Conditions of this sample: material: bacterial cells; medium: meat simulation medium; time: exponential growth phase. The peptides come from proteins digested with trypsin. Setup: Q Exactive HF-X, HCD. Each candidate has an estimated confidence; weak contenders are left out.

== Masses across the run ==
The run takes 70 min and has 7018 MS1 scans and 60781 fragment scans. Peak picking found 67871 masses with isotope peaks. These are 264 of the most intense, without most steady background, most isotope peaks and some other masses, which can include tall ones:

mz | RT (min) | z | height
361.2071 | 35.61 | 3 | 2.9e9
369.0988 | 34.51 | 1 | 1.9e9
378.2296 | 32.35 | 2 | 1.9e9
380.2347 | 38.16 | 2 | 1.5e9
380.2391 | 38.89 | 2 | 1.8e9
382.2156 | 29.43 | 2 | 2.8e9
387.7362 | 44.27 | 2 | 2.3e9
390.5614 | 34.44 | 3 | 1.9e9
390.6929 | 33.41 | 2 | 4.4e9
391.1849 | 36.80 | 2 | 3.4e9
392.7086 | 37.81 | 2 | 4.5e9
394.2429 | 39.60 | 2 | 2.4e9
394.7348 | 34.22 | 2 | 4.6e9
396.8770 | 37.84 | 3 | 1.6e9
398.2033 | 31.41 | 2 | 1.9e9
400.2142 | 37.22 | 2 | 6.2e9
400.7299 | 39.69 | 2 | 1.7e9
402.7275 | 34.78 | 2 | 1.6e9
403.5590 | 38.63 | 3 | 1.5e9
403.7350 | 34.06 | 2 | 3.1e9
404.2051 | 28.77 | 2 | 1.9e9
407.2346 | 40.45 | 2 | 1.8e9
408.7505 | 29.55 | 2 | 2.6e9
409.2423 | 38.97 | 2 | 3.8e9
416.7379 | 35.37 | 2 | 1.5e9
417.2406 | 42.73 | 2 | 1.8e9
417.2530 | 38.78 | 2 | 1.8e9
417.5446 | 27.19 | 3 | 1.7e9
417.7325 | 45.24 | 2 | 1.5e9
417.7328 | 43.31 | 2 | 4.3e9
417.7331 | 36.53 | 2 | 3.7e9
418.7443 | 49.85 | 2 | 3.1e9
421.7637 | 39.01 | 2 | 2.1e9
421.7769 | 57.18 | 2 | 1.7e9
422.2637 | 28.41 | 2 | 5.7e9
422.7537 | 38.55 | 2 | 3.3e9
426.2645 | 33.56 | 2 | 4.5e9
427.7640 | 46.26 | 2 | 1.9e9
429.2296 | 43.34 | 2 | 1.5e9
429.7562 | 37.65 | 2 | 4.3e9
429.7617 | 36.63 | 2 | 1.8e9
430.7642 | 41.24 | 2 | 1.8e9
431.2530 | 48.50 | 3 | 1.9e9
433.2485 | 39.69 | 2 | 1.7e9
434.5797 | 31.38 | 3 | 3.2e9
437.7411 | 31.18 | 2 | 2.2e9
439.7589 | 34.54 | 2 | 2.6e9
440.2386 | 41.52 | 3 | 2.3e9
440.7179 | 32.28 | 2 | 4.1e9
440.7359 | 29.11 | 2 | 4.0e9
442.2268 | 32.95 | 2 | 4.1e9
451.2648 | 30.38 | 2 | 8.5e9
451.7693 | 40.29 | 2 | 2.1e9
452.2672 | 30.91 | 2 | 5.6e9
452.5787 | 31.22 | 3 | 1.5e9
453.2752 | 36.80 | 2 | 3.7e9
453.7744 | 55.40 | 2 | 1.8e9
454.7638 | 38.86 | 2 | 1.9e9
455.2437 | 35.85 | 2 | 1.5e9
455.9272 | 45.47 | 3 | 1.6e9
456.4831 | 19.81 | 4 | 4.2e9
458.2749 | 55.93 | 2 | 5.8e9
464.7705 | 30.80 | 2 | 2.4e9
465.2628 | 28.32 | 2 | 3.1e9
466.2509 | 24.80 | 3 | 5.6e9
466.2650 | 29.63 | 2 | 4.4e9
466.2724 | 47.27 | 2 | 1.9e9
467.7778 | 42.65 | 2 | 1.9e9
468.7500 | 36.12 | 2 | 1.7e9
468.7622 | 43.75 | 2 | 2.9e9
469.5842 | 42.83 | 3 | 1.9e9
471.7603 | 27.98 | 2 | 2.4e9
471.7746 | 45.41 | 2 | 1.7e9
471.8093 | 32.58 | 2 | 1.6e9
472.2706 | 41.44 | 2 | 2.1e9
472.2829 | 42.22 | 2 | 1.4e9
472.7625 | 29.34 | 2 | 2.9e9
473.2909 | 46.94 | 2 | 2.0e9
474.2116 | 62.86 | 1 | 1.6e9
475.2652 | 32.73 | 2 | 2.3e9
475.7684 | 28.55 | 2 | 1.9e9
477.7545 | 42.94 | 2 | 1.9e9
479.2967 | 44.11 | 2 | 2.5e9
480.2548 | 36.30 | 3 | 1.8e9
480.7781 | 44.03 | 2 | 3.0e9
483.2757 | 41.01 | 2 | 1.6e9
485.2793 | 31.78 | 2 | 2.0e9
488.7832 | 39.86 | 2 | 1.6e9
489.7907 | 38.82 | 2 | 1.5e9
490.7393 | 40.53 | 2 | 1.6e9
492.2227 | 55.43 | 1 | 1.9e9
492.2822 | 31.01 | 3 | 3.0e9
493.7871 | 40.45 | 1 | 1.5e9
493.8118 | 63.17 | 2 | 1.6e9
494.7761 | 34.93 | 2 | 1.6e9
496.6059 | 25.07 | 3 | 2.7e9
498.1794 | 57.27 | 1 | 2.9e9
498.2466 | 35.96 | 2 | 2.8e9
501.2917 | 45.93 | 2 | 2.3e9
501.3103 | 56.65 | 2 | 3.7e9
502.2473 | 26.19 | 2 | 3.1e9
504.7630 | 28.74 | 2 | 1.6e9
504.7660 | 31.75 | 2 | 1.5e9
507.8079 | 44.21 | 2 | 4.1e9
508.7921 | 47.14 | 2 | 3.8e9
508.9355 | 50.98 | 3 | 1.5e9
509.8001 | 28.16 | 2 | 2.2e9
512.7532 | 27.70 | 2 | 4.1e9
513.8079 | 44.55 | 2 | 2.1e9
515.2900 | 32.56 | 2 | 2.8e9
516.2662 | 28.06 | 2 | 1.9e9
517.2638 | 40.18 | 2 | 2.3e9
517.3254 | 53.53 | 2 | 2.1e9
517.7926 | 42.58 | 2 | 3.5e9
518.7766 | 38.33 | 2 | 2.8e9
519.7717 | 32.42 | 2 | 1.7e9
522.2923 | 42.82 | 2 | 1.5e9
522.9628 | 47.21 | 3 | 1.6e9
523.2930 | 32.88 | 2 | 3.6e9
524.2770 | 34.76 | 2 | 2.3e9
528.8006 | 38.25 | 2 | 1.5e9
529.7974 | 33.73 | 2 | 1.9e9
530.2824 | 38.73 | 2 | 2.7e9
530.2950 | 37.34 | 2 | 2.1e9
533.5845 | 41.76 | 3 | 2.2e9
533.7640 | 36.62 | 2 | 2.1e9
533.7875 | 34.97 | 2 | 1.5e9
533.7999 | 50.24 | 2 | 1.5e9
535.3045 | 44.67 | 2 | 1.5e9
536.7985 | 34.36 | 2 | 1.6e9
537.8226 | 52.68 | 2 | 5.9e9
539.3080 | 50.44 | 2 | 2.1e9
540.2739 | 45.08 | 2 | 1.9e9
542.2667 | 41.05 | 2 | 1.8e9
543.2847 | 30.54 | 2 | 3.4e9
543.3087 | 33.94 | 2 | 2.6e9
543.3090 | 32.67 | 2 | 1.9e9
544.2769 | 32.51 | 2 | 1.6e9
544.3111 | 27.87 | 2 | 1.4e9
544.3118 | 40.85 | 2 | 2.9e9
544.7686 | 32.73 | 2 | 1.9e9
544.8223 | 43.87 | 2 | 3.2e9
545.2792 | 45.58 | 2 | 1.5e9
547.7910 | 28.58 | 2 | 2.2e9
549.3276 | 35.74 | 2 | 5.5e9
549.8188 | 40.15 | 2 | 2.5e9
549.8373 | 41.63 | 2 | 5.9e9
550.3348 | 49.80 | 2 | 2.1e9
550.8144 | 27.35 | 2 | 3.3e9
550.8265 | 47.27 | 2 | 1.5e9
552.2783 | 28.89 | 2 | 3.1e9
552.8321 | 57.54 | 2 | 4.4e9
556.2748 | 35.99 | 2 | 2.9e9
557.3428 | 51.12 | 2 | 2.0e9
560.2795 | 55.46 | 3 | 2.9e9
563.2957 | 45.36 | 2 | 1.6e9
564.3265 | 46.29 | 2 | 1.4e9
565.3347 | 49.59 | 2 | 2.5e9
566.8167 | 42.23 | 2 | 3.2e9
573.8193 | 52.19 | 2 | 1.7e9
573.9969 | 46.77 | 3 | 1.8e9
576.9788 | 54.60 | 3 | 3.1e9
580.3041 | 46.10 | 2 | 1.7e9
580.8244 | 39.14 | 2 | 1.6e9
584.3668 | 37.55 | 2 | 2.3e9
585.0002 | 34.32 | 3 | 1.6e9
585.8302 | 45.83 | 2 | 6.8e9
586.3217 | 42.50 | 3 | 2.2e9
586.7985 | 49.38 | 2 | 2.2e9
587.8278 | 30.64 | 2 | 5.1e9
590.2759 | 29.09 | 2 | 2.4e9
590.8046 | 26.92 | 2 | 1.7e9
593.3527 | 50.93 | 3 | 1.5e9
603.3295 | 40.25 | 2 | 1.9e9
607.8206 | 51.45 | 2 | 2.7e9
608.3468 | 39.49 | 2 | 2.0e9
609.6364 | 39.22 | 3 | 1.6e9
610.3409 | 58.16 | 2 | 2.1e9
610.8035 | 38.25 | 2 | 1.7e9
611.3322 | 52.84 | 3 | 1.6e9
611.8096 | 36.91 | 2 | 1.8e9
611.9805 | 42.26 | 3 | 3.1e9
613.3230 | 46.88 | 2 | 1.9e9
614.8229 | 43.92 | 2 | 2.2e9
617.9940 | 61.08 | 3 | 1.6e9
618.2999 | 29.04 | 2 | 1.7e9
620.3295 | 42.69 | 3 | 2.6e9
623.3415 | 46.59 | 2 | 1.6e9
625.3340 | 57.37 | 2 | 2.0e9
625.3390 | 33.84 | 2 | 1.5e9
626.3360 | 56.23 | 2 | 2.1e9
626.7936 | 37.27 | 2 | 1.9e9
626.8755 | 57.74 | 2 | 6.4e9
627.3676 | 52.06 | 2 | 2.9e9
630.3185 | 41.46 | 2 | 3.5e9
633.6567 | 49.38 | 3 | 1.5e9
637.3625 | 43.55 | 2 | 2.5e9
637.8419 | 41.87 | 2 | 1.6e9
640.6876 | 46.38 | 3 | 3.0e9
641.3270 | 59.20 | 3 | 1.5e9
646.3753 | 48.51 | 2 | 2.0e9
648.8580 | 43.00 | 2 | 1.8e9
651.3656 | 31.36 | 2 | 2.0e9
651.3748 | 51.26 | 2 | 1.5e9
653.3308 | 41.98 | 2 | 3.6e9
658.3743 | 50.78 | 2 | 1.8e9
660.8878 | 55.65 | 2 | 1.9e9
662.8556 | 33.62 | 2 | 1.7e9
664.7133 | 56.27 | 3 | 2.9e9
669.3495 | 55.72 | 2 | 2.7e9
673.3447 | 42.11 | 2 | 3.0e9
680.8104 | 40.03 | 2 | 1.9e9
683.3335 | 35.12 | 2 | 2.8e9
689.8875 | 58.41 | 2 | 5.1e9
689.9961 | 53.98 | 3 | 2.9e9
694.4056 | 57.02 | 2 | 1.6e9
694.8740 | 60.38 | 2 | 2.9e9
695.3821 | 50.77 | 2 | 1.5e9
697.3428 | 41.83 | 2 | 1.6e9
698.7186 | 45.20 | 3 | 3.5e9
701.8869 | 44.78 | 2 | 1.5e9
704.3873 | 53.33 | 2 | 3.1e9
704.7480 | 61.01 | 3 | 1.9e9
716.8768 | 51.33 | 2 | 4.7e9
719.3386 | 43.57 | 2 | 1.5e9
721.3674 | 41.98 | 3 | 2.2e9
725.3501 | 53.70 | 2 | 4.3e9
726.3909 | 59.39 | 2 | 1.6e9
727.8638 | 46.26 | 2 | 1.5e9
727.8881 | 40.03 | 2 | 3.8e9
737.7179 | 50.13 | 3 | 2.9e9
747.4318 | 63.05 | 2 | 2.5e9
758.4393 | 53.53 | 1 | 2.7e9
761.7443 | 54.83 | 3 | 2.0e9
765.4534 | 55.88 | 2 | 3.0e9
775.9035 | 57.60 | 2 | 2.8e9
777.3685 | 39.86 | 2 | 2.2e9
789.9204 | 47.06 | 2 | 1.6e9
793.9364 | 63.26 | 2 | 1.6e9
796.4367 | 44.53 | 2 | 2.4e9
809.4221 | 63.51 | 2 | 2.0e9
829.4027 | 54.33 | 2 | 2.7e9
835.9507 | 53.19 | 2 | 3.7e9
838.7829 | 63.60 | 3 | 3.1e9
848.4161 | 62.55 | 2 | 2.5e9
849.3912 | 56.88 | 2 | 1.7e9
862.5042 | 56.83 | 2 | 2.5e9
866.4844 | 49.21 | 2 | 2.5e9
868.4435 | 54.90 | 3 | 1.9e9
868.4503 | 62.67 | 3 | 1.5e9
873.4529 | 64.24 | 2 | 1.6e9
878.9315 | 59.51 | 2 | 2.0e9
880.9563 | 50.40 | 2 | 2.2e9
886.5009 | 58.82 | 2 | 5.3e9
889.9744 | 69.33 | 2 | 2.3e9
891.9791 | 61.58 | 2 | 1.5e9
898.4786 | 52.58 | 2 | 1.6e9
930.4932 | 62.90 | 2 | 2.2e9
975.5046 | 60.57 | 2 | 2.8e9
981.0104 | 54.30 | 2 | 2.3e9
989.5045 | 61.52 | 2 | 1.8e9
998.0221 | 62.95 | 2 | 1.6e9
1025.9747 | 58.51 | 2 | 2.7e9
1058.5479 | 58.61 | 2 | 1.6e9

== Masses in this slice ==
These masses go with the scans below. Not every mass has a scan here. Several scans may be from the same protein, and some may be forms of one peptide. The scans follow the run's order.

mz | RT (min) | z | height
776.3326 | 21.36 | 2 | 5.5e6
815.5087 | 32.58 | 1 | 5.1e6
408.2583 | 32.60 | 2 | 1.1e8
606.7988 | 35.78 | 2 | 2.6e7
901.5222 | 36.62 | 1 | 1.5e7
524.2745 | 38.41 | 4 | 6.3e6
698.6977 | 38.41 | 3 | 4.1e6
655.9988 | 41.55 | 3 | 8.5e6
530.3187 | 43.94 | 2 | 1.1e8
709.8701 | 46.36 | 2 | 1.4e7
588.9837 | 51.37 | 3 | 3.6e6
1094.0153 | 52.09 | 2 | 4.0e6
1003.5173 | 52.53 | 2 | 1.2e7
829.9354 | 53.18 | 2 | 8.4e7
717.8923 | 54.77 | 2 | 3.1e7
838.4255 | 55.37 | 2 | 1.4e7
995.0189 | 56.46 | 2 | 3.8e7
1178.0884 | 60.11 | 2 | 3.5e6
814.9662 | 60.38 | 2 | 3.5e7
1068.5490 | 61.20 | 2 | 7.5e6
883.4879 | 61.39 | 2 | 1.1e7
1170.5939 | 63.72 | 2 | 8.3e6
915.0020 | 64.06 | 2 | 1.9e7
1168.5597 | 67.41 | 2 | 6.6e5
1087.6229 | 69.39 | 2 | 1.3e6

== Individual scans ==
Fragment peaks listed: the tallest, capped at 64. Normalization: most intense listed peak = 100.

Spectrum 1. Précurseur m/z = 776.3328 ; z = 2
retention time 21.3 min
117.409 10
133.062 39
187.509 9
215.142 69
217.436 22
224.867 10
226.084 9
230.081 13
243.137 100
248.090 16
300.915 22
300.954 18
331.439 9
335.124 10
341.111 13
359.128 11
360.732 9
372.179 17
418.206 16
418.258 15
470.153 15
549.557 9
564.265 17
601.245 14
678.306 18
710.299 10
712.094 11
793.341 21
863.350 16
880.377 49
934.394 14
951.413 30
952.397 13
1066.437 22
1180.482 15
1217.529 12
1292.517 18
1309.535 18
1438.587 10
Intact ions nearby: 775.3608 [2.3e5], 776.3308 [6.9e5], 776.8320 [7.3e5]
Ranking:
1) IEENDASDNKTSDN	99%
Source protein: Uncharacterized protein (KII88_09540, A0AB35G1T8)
Matched peaks:
133.06 y1
248.09 y2
335.12 y3
564.27 y5
678.31 y6
793.34 y7
880.38 y8
951.41 y9
1066.44 y10
1180.48 y11
1309.54 y12
1438.59 y13
243.14 b2
372.18 b3
601.25 b5
1217.53 b11
710.30 b13++
230.08 y2-H2O
863.35 y8-NH3
934.39 y9-NH3
1292.52 y12-NH3
215.14 a2

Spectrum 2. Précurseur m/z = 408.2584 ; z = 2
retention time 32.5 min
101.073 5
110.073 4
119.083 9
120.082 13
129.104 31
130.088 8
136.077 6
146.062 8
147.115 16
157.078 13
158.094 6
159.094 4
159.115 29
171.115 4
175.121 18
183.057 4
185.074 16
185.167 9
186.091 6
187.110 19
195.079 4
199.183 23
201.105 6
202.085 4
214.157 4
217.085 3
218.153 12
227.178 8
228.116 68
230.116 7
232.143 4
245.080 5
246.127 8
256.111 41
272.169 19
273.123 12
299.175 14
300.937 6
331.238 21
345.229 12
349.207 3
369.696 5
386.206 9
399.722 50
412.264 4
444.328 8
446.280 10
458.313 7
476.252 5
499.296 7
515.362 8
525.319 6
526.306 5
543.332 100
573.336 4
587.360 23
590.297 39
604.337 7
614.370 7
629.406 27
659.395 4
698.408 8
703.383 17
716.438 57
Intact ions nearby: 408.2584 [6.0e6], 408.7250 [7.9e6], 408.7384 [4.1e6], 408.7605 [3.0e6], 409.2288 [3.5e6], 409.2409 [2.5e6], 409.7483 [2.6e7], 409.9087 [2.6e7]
Ranking:
1) VSNAILAK	99%
Source protein: Ribokinase (rbsK, A0AB35G193)
Matched peaks:
147.12 y1
218.15 y2
331.24 y3
444.33 y4
515.36 y5
629.41 y6
716.44 y7
187.11 b2
129.10 y1-H2O
130.09 y1-NH3
159.12 a2
273.12 int. SNA
299.18 int. NAI
386.21 int. SNAI
412.26 int. NAIL

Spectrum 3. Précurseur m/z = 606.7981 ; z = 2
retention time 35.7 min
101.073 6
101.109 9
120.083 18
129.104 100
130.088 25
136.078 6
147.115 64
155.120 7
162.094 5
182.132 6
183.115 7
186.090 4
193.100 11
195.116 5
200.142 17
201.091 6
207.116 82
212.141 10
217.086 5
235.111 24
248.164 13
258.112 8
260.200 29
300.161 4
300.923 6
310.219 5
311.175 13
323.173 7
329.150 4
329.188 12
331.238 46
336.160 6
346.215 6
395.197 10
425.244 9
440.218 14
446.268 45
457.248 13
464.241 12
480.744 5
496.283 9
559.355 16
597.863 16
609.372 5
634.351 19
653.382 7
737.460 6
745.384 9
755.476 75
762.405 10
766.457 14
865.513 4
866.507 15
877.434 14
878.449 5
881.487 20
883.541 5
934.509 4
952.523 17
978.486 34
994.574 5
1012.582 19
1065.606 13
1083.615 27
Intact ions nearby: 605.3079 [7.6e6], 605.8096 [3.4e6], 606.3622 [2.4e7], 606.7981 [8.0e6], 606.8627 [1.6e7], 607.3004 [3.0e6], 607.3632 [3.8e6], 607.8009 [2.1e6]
Ranking:
1) SFTDQGLSETK	99%
Source protein: Homocysteine S-methyltransferase (mmuM, A0AB35FZ49)
Matched peaks:
147.12 y1
248.16 y2
464.24 y4
634.35 y6
762.41 y7
877.43 y8
978.49 y9
235.11 b2
336.16 b3
129.10 y1-H2O
130.09 y1-NH3
745.38 y7-NH3
480.74 y9-H2O++
207.12 a2
101.07 imm(Q)
101.11 imm(K)
120.08 imm(F)

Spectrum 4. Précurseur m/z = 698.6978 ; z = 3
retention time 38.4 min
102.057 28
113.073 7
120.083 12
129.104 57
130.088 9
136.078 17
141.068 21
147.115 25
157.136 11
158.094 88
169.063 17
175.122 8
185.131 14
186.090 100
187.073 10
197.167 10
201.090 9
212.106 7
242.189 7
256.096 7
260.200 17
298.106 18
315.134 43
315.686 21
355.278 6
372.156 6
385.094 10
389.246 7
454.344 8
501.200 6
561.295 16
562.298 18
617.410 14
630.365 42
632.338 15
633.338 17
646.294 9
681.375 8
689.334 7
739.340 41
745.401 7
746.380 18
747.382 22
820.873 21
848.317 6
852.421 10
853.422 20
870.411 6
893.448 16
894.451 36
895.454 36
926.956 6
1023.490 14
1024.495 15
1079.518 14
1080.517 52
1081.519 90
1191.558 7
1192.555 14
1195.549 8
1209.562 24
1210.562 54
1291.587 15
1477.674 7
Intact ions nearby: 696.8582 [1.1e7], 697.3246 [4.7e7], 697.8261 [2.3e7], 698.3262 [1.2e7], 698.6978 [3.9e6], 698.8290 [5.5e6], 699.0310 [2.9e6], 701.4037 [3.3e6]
Ranking:
1) KIIVYPNAGDDYDPETKR	90%
Source protein: Homocysteine S-methyltransferase (mmuM, A0AB35FZ49)
Matched peaks:
175.12 y1
630.37 y5
315.69 y5++
1023.49 y8
1477.67 y13
739.34 y13++
820.87 y14++
870.41 y15++
926.96 y16++
242.19 b2
355.28 b3
454.34 b4
617.41 b5
158.09 y1-NH3
102.06 imm(E)
136.08 imm(Y)
1024.50 y8 isotope

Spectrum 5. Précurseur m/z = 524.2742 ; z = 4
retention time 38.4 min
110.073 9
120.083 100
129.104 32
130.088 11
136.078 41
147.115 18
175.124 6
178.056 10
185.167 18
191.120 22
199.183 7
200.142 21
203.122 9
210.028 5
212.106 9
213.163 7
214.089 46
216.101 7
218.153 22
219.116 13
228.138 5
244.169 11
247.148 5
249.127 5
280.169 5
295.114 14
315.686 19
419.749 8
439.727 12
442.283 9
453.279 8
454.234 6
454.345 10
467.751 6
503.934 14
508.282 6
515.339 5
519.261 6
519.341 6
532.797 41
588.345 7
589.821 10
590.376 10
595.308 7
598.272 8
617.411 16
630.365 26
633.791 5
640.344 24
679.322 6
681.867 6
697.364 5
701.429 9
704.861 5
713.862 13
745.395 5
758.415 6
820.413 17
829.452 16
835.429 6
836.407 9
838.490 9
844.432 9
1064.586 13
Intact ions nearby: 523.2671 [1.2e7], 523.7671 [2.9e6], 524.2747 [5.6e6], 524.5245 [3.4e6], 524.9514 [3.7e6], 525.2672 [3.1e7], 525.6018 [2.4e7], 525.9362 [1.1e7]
Same neutral mass as scan 4, in a different charge state and at about the same time. The peaks in common include scan 4's b4, b5, y5 and y5++.
Ranking:
1) KIIVYPNAGDDYDPETKR	90%
Source protein: Homocysteine S-methyltransferase (mmuM, A0AB35FZ49)
Matched peaks:
630.37 y5
315.69 y5++
745.40 y6
598.27 y10++
633.79 y11++
454.35 b4
617.41 b5
136.08 imm(Y)
Likely co-fragmented peptide: FM[Oxidation]TNPEHIQIEAK, charge 3, m/z 525.27; its peaks: y1 147.12, y2 218.15, b2 295.11, y5 588.35, y6 701.43, y7 838.49, y9 1064.59

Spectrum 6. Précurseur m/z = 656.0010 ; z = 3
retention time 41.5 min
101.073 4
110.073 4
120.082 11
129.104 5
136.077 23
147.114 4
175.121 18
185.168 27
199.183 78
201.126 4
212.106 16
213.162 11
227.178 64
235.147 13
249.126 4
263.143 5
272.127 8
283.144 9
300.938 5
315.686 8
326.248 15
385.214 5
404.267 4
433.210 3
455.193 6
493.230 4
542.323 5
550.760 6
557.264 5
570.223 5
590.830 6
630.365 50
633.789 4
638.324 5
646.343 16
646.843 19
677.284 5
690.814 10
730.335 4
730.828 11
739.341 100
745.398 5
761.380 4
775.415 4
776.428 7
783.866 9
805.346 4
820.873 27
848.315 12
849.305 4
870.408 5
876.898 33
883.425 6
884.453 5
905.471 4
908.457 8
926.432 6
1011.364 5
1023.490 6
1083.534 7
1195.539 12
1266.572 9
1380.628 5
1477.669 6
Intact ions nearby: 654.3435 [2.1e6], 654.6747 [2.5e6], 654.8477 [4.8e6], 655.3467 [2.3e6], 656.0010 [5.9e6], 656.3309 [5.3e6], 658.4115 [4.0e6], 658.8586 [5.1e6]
Compared with scan 5, this peptide measures about 128.09 Da lighter. Shared peaks include that scan's y5, y5++, y6 and y11++.
Ranking:
1) IIVYPNAGDDYDPETKR	99%
Source protein: Homocysteine S-methyltransferase (mmuM, A0AB35FZ49)
Matched peaks:
175.12 y1
404.27 y3
630.37 y5
315.69 y5++
745.40 y6
908.46 y7
1023.49 y8
1195.54 y10
1266.57 y11
633.79 y11++
1380.63 y12
690.81 y12++
1477.67 y13
739.34 y13++
820.87 y14++
870.41 y15++
227.18 b2
326.25 b3
730.34 y13-H2O++
730.83 y13-NH3++
199.18 a2
185.17 int. IV-CO
212.11 int. PN
213.16 int. IV
235.15 int. VY-CO
263.14 int. VY
283.14 int. PNA
455.19 int. PNAGD
570.22 int. PNAGDD
136.08 imm(Y)

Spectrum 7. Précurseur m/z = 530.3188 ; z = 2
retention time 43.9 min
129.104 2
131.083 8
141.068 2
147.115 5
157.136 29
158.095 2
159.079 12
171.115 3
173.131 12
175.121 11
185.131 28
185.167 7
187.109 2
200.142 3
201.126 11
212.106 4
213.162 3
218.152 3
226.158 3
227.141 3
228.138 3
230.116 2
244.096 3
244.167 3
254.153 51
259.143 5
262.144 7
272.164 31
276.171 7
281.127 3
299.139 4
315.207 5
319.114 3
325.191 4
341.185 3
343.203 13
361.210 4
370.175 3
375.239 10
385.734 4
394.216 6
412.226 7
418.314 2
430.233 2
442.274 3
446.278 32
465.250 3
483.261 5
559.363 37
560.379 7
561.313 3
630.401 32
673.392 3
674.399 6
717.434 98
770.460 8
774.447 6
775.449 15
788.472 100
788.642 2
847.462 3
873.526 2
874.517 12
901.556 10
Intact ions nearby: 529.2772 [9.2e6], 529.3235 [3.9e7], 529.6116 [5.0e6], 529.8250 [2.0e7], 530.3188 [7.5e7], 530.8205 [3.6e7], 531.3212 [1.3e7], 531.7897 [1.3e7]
Ranking:
1) ASIASAIAVTR	99%
Source protein: Ribokinase (rbsK, A0AB35G193)
Matched peaks:
175.12 y1
276.17 y2
375.24 y3
446.28 y4
559.36 y5
630.40 y6
717.43 y7
788.47 y8
901.56 y9
159.08 b2
272.16 b3
343.20 b4
430.23 b5
158.10 y1-NH3
259.14 y2-NH3
770.46 y8-H2O
385.73 y8-H2O++
442.27 y9-H2O++
141.07 b2-H2O
254.15 b3-H2O
325.19 b4-H2O
412.23 b5-H2O
483.26 b6-H2O
131.08 a2
244.17 a3
315.21 a4
157.14 int. IA-CO
171.12 int. AV
173.13 int. SI-CO
185.13 int. IA
201.13 int. SI
212.11 int. ASA-H2O
230.12 int. ASA

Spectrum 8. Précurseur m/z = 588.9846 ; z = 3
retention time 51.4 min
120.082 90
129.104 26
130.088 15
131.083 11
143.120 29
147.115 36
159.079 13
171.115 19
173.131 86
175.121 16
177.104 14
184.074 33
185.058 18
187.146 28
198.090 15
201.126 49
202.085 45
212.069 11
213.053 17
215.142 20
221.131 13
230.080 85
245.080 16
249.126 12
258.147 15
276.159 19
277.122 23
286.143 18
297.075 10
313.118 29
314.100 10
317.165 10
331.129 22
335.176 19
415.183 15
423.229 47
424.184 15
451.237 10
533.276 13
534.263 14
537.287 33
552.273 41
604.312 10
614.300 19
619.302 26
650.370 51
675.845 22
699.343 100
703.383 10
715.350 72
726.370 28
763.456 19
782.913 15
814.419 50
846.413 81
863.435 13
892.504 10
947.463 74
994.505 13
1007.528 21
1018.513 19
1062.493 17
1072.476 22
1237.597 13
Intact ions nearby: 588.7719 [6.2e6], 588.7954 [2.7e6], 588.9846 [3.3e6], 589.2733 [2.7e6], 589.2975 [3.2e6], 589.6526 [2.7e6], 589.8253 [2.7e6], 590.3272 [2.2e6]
Ranking:
1) SIITLGDAGSFVADRDK	99%
Source protein: Ribokinase (rbsK, A0AB35G193)
Matched peaks:
147.12 y1
533.28 y4
604.31 y5
703.38 y6
994.51 y9
1237.60 y12
619.30 y12++
675.85 y13++
726.37 y14++
782.91 y15++
201.13 b2
129.10 y1-H2O
130.09 y1-NH3
173.13 a2
286.14 int. LGD
120.08 imm(F)
Likely co-fragmented peptide: NDTFFEFEK, charge 2, m/z 588.77; its peaks: b2 230.08, y2 276.16, b3 331.13, y3 423.23, y4 552.27, y5 699.34, y6 846.41, y7 947.46, y8 1062.49

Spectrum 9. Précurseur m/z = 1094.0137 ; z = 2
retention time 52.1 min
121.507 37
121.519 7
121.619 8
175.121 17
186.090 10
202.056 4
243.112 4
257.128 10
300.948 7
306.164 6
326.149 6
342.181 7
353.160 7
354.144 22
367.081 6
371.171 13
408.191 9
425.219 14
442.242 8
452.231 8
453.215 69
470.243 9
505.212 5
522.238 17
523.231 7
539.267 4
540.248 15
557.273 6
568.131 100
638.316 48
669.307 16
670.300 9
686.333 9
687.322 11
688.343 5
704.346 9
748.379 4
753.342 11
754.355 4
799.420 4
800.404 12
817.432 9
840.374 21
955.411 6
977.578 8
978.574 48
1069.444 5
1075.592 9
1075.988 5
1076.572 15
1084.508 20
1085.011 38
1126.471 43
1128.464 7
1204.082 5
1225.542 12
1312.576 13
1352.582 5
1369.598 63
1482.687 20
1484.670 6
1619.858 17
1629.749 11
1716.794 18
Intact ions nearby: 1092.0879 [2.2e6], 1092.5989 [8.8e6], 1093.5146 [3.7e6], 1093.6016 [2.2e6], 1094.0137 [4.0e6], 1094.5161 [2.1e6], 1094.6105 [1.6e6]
Ranking:
1) QGANVSFIGSVGNDSN[Deamidated]GQFMR selected as M+1	90%
Source protein: Ribokinase (rbsK, A0AB35G193)
Matched peaks:
175.12 y1
306.16 y2
638.32 y5
753.34 y6
840.37 y7
955.41 y8
1069.44 y9
1126.47 y10
1225.54 y11
1312.58 y12
1369.60 y13
1482.69 y14
1629.75 y15
1716.79 y16
186.09 b2
257.13 b3
371.17 b4
470.24 b5
557.27 b6
704.35 b7
817.43 b8
1352.58 y13-NH3
353.16 b4-H2O
354.14 b4-NH3
452.23 b5-H2O
453.22 b5-NH3
539.27 b6-H2O
540.25 b6-NH3
686.33 b7-H2O
687.32 b7-NH3
799.42 b8-H2O
800.40 b8-NH3
1084.51 precursor-H2O++
1085.01 precursor-NH3++
243.11 int. GAN
342.18 int. GANV

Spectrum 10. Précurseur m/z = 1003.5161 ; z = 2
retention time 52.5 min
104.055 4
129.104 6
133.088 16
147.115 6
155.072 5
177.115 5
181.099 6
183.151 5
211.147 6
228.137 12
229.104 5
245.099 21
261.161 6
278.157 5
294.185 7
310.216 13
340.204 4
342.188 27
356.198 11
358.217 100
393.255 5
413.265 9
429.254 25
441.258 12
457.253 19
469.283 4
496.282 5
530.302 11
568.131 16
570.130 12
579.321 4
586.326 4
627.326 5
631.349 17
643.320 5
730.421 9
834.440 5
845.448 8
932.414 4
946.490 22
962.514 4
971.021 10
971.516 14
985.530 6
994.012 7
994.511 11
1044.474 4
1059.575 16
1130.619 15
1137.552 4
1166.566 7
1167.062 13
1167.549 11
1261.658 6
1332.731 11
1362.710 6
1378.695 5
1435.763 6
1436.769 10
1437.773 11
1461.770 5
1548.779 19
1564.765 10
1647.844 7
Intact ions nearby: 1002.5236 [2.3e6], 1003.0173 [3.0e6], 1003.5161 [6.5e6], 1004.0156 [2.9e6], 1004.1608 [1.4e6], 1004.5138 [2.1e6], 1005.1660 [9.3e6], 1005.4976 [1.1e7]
Ranking:
1) M[Oxidation]PLVGETMALTDVTTAPGGK selected as M+1	95%
Source protein: Ribokinase (rbsK, A0AB35G193)
Matched peaks:
147.12 y1
261.16 y3
358.22 y4
429.25 y5
530.30 y6
631.35 y7
730.42 y8
845.45 y9
946.49 y10
1059.58 y11
1130.62 y12
1261.66 y13
1362.71 y14
1548.78 y16
1647.84 y17
245.10 b2
457.25 b4
643.32 b6
129.10 y1-H2O
340.20 y4-H2O
181.10 b2-CH4SO
294.19 b3-CH4SO
393.26 b4-CH4SO
579.32 b6-CH4SO
971.02 precursor-CH4SO++
994.01 precursor-H2O++
994.51 precursor-NH3++
310.22 int. PLV
496.28 int. PLVGE
104.06 imm(M)
971.52 precursor-CH4SO++ isotope

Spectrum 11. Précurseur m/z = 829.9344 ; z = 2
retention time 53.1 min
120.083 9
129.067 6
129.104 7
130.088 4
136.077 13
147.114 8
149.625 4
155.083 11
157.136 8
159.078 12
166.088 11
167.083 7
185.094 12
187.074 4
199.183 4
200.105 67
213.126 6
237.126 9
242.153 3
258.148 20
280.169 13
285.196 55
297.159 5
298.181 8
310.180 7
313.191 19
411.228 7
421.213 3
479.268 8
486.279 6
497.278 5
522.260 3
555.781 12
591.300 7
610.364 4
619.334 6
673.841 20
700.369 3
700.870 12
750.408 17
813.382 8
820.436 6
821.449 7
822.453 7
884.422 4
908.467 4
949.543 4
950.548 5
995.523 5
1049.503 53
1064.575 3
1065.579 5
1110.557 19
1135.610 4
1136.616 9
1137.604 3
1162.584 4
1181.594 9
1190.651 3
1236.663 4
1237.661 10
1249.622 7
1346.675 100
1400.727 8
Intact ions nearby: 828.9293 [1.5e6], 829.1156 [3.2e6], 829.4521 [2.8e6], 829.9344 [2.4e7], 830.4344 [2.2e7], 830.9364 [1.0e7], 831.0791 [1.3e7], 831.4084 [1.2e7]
Ranking:
1) AGAIPSIPTRDEVDAF	99%
Source protein: Ribokinase (rbsK, A0AB35G193)
Matched peaks:
166.09 y1
237.13 y2
1049.50 y9
1162.58 y10
1249.62 y11
1346.68 y12
673.84 y12++
129.07 b2
200.11 b3
313.19 b4
497.28 b6
610.36 b7
479.27 b6-H2O
285.20 a4
159.08 int. DA-CO
167.08 int. PS-H2O
185.09 int. PS
187.07 int. DA
242.15 int. GAI
280.17 int. IPS-H2O
298.18 int. IPS
120.08 imm(F)

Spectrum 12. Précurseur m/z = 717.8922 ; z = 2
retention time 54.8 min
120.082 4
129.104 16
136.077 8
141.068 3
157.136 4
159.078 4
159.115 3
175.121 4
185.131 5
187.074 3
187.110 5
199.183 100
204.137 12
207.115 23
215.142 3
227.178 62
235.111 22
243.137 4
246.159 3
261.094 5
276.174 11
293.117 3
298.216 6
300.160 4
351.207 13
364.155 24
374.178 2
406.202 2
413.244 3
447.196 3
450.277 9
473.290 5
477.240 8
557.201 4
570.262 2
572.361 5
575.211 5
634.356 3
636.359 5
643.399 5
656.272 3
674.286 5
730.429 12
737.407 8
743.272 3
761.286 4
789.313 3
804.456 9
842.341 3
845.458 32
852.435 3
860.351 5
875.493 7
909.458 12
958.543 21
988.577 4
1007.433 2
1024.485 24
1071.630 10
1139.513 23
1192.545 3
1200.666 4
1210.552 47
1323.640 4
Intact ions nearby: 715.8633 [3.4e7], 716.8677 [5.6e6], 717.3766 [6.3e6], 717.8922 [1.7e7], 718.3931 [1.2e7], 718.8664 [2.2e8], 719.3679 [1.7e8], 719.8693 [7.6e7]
Ranking:
1) AYELIDSAVNLAR	99%
Source protein: Homocysteine S-methyltransferase (mmuM, A0AB35FZ49)
Matched peaks:
175.12 y1
246.16 y2
473.29 y4
572.36 y5
643.40 y6
730.43 y7
845.46 y8
958.54 y9
1071.63 y10
1200.67 y11
235.11 b2
364.16 b3
477.24 b4
207.12 a2
406.20 int. YEL
136.08 imm(Y)
Likely co-fragmented peptide: SVMELAGITDVTAK, charge 2, m/z 717.89; its peaks: b2 187.11, b4 447.20, y8 804.46, y9 875.49, y10 988.58

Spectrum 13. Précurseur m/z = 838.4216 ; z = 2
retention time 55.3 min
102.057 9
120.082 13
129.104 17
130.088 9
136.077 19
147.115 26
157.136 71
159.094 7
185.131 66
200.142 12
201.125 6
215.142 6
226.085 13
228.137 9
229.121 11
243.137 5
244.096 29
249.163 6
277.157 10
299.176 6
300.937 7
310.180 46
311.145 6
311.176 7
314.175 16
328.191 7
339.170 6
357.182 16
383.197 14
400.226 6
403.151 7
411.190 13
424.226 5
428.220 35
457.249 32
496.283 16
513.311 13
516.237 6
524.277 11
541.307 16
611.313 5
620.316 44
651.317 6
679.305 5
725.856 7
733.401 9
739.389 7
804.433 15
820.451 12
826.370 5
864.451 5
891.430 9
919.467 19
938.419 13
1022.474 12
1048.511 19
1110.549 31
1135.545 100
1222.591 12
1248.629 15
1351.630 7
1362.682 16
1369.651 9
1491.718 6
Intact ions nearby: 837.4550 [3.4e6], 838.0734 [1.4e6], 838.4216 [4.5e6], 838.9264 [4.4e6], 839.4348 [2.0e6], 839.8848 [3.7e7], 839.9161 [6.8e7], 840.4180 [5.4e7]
Ranking:
1) ALENISEDAIYFYK	99%
Source protein: Uncharacterized protein (KII88_09540, A0AB35G1T8)
Matched peaks:
147.12 y1
310.18 y2
457.25 y3
620.32 y4
733.40 y5
804.43 y6
919.47 y7
1048.51 y8
1135.55 y9
1248.63 y10
1362.68 y11
1491.72 y12
185.13 b2
314.18 b3
428.22 b4
541.31 b5
129.10 y1-H2O
130.09 y1-NH3
411.19 b4-NH3
524.28 b5-NH3
611.31 b6-NH3
157.14 a2
400.23 a4
513.31 a5
200.14 int. NI-CO
201.13 int. IS
215.14 int. LE-CO
226.09 int. EN-H2O
228.14 int. NI
243.14 int. LE
244.10 int. EN
249.16 int. IY-CO
277.16 int. IY
311.15 int. YF
339.17 int. LEN-H2O
357.18 int. LEN
403.15 int. SEDA
424.23 int. IYF
102.06 imm(E)
120.08 imm(F)
136.08 imm(Y)

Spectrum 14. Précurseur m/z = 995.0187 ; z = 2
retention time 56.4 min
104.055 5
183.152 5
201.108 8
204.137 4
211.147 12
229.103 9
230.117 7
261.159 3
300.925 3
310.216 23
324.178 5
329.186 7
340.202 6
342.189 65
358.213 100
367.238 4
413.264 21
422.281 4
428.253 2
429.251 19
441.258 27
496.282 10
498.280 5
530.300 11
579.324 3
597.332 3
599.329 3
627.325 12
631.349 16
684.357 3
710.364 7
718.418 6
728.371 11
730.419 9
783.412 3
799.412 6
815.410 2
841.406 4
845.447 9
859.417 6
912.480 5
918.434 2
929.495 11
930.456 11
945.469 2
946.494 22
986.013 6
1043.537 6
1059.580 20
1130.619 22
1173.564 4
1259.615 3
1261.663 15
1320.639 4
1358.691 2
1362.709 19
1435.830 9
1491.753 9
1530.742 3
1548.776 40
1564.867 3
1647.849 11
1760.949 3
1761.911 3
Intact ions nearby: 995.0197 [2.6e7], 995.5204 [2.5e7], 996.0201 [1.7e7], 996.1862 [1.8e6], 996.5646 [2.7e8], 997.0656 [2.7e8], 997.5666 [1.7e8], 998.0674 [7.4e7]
Ranking:
1) MPLVGETMALTDVTTAPGGK	99%
Source protein: Ribokinase (rbsK, A0AB35G193)
Matched peaks:
204.14 y2
261.16 y3
358.21 y4
429.25 y5
530.30 y6
631.35 y7
730.42 y8
845.45 y9
946.49 y10
1059.58 y11
1130.62 y12
1261.66 y13
1362.71 y14
1491.75 y15
1548.78 y16
1647.85 y17
929.50 y19++
229.10 b2
342.19 b3
441.26 b4
498.28 b5
627.33 b6
728.37 b7
859.42 b8
930.46 b9
1043.54 b10
1259.62 b12
1358.69 b13
340.20 y4-H2O
324.18 b3-H2O
710.36 b7-H2O
841.41 b8-H2O
201.11 a2
413.26 a4
599.33 a6
986.01 precursor-H2O++
183.15 int. PL-CO
211.15 int. PL
310.22 int. PLV
367.24 int. PLVG
496.28 int. PLVGE
597.33 int. PLVGET
104.06 imm(M)

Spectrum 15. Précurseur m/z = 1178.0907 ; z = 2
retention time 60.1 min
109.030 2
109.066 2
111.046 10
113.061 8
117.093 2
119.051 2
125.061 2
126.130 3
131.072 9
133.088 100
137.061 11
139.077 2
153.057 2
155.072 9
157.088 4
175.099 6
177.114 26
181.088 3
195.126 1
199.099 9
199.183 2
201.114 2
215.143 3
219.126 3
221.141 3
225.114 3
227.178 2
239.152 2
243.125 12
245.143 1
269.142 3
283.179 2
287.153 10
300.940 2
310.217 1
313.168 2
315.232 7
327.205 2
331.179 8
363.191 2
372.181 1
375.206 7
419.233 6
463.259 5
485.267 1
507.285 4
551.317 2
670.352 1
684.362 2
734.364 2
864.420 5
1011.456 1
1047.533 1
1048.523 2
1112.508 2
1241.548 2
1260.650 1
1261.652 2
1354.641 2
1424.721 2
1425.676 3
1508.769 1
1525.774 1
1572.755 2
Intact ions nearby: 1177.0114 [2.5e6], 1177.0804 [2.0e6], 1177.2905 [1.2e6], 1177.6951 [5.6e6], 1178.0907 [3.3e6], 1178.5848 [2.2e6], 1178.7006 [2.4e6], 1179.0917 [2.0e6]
Ranking:
1) LIADGVDVFALETM[Oxidation]PNFEETK	90%
Source protein: Homocysteine S-methyltransferase (mmuM, A0AB35FZ49)
Matched peaks:
864.42 y7
1011.46 y8
1112.51 y9
1241.55 y10
1354.64 y11
1425.68 y12
1572.76 y13
227.18 b2
684.36 b7
199.18 a2

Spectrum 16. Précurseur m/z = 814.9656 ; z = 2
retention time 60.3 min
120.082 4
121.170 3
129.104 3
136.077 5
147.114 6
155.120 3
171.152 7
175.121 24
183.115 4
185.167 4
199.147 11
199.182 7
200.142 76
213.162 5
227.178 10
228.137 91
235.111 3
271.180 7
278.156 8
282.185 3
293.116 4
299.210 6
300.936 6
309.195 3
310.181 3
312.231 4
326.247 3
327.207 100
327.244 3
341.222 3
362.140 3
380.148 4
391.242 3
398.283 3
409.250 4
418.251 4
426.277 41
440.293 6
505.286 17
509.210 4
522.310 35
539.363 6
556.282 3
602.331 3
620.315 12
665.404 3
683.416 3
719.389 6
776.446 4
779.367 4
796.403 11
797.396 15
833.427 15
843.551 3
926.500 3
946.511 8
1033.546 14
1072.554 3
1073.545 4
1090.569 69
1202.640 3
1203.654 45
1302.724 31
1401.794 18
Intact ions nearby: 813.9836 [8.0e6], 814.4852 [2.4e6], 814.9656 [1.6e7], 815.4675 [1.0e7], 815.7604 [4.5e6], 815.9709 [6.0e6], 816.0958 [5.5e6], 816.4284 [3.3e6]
Ranking:
1) NIVVLGSLNVDNIMK	99%
Source protein: Ribokinase (rbsK, A0AB35G193)
Matched peaks:
147.11 y1
278.16 y2
391.24 y3
505.29 y4
620.32 y5
719.39 y6
833.43 y7
946.51 y8
1033.55 y9
1090.57 y10
1203.65 y11
602.33 y11++
1302.72 y12
1401.79 y13
228.14 b2
327.21 b3
426.28 b4
539.36 b5
683.42 b7
129.10 y1-H2O
1072.55 y10-H2O
1073.55 y10-NH3
309.20 b3-H2O
310.18 b3-NH3
409.25 b4-NH3
665.40 b7-H2O
200.14 a2
299.21 a3
398.28 a4
171.15 int. VV-CO
185.17 int. IV-CO
199.15 int. VV
213.16 int. IV
312.23 int. IVV

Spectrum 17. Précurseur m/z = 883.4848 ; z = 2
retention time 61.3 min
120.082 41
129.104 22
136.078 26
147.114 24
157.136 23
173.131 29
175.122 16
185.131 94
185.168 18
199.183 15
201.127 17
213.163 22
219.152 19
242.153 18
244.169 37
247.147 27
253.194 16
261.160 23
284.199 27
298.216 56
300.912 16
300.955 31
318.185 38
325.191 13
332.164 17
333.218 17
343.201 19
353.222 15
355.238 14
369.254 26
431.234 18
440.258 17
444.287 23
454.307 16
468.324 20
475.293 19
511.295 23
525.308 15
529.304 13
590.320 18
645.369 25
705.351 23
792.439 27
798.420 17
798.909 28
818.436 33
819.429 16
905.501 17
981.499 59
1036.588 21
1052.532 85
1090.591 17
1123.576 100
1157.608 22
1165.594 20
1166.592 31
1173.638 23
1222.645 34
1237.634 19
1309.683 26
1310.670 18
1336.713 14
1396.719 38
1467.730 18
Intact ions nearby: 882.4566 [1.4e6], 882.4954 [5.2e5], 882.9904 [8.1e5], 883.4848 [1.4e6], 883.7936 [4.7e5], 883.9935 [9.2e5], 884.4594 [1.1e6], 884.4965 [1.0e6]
Ranking:
1) IALASSVAAYLDDAASVK selected as M+1	99%
Source protein: Uncharacterized protein (KII88_09540, A0AB35G1T8)
Matched peaks:
147.11 y1
333.22 y3
475.29 y5
590.32 y6
705.35 y7
818.44 y8
981.50 y9
1052.53 y10
1123.58 y11
1222.65 y12
1309.68 y13
1396.72 y14
185.13 b2
298.22 b3
369.25 b4
129.10 y1-H2O
525.31 b6-H2O
157.14 a2
242.15 int. VAA
343.20 int. ALAS
136.08 imm(Y)

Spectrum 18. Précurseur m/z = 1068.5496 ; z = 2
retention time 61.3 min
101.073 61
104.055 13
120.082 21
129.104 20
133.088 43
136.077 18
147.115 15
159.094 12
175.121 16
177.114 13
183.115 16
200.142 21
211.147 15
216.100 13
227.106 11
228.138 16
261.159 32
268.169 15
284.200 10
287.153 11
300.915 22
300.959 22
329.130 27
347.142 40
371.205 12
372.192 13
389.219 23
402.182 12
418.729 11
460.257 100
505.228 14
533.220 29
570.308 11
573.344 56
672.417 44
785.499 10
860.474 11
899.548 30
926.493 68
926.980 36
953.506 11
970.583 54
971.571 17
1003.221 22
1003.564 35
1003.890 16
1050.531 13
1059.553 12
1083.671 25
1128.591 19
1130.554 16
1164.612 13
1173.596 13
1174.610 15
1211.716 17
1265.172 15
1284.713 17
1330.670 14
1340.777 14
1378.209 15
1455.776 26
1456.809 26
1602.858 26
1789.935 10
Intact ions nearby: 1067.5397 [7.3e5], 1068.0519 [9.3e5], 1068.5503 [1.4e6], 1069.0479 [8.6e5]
Ranking:
1) MSQWFDEQLANIVIAQNK selected as M+1	99%
Source protein: Uncharacterized protein (KII88_09540, A0AB35G1T8)
Matched peaks:
147.12 y1
261.16 y2
389.22 y3
460.26 y4
573.34 y5
672.42 y6
785.50 y7
899.55 y8
970.58 y9
1083.67 y10
1211.72 y11
1340.78 y12
1455.78 y13
1602.86 y14
347.14 b3
533.22 b4
129.10 y1-H2O
372.19 y3-NH3
329.13 b3-H2O
505.23 a4
1059.55 precursor-NH3++
200.14 int. NI-CO
216.10 int. SQ
228.14 int. NI
284.20 int. VIA
402.18 int. SQW
101.07 imm(Q)
104.06 imm(M)
120.08 imm(F)
159.09 imm(W)

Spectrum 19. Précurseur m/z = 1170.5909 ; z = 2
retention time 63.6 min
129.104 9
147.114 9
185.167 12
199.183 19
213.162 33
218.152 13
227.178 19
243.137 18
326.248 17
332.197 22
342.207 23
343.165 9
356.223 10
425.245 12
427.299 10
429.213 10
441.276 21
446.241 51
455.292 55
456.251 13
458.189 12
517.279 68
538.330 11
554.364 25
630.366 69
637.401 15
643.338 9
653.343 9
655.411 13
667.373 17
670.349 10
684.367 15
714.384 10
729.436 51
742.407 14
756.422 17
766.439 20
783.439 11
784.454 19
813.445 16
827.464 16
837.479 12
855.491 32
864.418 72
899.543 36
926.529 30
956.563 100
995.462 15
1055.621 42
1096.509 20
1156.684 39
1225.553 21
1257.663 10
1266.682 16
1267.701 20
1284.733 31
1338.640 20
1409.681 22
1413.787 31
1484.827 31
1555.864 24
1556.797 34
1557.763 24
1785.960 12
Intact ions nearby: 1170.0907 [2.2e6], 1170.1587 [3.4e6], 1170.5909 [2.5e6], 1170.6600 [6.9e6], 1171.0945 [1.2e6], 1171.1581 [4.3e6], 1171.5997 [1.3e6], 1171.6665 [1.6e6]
Ranking:
1) LIADGVDVFALETMPNFEETK selected as M+1	98%
Source protein: Homocysteine S-methyltransferase (mmuM, A0AB35FZ49)
Matched peaks:
147.11 y1
864.42 y7
995.46 y8
1096.51 y9
1225.55 y10
1338.64 y11
1409.68 y12
227.18 b2
684.37 b7
783.44 b8
129.10 y1-H2O
199.18 a2

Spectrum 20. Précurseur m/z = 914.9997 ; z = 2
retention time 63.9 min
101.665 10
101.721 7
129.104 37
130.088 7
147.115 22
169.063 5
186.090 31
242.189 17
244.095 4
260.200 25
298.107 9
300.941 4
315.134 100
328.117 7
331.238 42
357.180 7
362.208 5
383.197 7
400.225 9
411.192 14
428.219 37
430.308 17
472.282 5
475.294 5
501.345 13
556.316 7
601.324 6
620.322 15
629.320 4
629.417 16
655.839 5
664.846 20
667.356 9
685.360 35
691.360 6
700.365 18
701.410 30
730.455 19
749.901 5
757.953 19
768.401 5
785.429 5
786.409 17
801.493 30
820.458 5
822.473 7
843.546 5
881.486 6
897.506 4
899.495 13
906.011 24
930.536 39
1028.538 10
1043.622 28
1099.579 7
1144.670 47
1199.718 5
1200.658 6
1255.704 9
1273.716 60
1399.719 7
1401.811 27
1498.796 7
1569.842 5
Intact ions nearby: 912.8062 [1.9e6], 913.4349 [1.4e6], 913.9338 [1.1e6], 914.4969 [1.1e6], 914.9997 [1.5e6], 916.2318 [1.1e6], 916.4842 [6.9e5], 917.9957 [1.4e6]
Ranking:
1) TSPDDINEIALAIINTK selected as M+1	80%
Source protein: Homocysteine S-methyltransferase (mmuM, A0AB35FZ49), if the peptide is right
Matched peaks:
147.12 y1
362.21 y3
475.29 y4
843.55 y8
1199.72 y11
820.46 y15++
129.10 y1-H2O
130.09 y1-NH3

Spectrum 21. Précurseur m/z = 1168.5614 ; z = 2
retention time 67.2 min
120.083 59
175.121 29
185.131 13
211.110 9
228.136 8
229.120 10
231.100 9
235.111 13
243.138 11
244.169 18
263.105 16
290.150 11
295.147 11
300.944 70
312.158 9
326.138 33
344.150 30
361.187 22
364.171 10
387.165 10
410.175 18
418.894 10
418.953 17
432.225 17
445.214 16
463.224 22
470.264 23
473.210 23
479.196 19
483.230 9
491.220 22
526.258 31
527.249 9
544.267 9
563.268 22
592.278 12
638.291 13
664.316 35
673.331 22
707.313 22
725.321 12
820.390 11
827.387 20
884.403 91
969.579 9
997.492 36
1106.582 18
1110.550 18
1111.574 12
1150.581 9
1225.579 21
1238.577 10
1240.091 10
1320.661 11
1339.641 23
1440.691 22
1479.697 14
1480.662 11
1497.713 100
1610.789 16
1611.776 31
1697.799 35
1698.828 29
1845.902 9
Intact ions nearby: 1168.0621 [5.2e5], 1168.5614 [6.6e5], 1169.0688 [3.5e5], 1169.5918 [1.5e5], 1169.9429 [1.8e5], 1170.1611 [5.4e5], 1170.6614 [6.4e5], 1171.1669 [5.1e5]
Ranking: none found

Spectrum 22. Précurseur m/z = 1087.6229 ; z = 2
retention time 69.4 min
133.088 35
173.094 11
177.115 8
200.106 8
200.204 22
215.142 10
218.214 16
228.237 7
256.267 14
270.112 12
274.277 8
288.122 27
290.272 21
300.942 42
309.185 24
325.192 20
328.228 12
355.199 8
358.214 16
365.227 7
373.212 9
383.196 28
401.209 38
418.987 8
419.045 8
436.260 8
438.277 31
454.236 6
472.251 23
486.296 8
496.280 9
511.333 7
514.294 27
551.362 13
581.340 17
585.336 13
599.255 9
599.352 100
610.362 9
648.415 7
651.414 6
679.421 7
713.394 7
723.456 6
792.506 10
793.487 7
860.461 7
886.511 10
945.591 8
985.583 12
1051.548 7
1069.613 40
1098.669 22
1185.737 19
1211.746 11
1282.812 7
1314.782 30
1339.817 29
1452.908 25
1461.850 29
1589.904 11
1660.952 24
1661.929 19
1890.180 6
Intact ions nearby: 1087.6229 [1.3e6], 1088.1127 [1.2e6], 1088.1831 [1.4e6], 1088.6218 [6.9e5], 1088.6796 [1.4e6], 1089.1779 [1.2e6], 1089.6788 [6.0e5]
Ranking:
1) ADTLIAQFEVPLEVIVAAFK	90%
Source protein: Ribokinase (rbsK, A0AB35G193)
Matched peaks:
365.23 y3
436.26 y4
648.42 y6
1185.74 y11
1314.78 y12
1461.85 y13
1589.90 y14
1660.95 y15
288.12 b3
401.21 b4
514.29 b5
585.34 b6
713.39 b7
860.46 b8
985.58 y18-H2O++
270.11 b3-H2O
383.20 b4-H2O
496.28 b5-H2O
373.21 a4
486.30 a5
328.23 int. TLI
651.41 int. PLEVIV

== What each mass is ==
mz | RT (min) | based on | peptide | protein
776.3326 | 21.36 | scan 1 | IEENDASDNKTSDN | Uncharacterized protein (A0AB35G1T8)
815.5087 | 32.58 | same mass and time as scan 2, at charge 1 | VSNAILAK | rbsK
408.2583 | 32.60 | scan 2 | VSNAILAK | rbsK
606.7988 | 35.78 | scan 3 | SFTDQGLSETK | mmuM
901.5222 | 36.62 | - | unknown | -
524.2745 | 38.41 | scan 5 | KIIVYPNAGDDYDPETKR | mmuM
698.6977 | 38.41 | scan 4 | KIIVYPNAGDDYDPETKR | mmuM
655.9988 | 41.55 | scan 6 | IIVYPNAGDDYDPETKR | mmuM
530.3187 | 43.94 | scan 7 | ASIASAIAVTR | rbsK
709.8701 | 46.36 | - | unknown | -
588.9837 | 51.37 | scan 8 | SIITLGDAGSFVADRDK | rbsK
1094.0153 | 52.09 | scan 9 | QGANVSFIGSVGNDSN[Deamidated]GQFMR selected as M+1 | rbsK
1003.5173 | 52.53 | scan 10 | M[Oxidation]PLVGETMALTDVTTAPGGK selected as M+1 | rbsK
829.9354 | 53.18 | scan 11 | AGAIPSIPTRDEVDAF | rbsK
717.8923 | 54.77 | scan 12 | AYELIDSAVNLAR | mmuM
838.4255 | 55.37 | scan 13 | ALENISEDAIYFYK | Uncharacterized protein (A0AB35G1T8)
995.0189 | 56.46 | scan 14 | MPLVGETMALTDVTTAPGGK | rbsK
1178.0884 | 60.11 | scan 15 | LIADGVDVFALETM[Oxidation]PNFEETK | mmuM
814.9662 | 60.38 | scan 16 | NIVVLGSLNVDNIMK | rbsK
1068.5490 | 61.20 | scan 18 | MSQWFDEQLANIVIAQNK selected as M+1 | Uncharacterized protein (A0AB35G1T8)
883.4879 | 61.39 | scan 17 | IALASSVAAYLDDAASVK selected as M+1 | Uncharacterized protein (A0AB35G1T8)
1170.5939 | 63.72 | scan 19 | LIADGVDVFALETMPNFEETK selected as M+1 | mmuM
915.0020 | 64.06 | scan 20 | TSPDDINEIALAIINTK selected as M+1 (uncertain) | mmuM, if the peptide is right
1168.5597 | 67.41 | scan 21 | unknown | -
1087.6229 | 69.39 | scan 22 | ADTLIAQFEVPLEVIVAAFK | rbsK

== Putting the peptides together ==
- Scans 1, 13, 17 and 18: 4 peptides of Uncharacterized protein (KII88_09540, A0AB35G1T8). These scans cover residues 8-21, 114-131 and 134-165 of its 165 residues.
- Scans 2, 7, 8, 9, 10, 11, 14, 16 and 22: 8 peptides of Ribokinase (rbsK, A0AB35G193). These scans cover residues 4-18, 22-41, 52-72, 131-150, 206-213, 218-234 and 277-303 of its 303 residues.
- Scans 3, 4, 5, 6, 12, 15 and 19: 5 peptides of Homocysteine S-methyltransferase (mmuM, A0AB35FZ49). These scans cover residues 73-96, 148-168 and 241-258 of its 309 residues. Scan 20 may belong here too.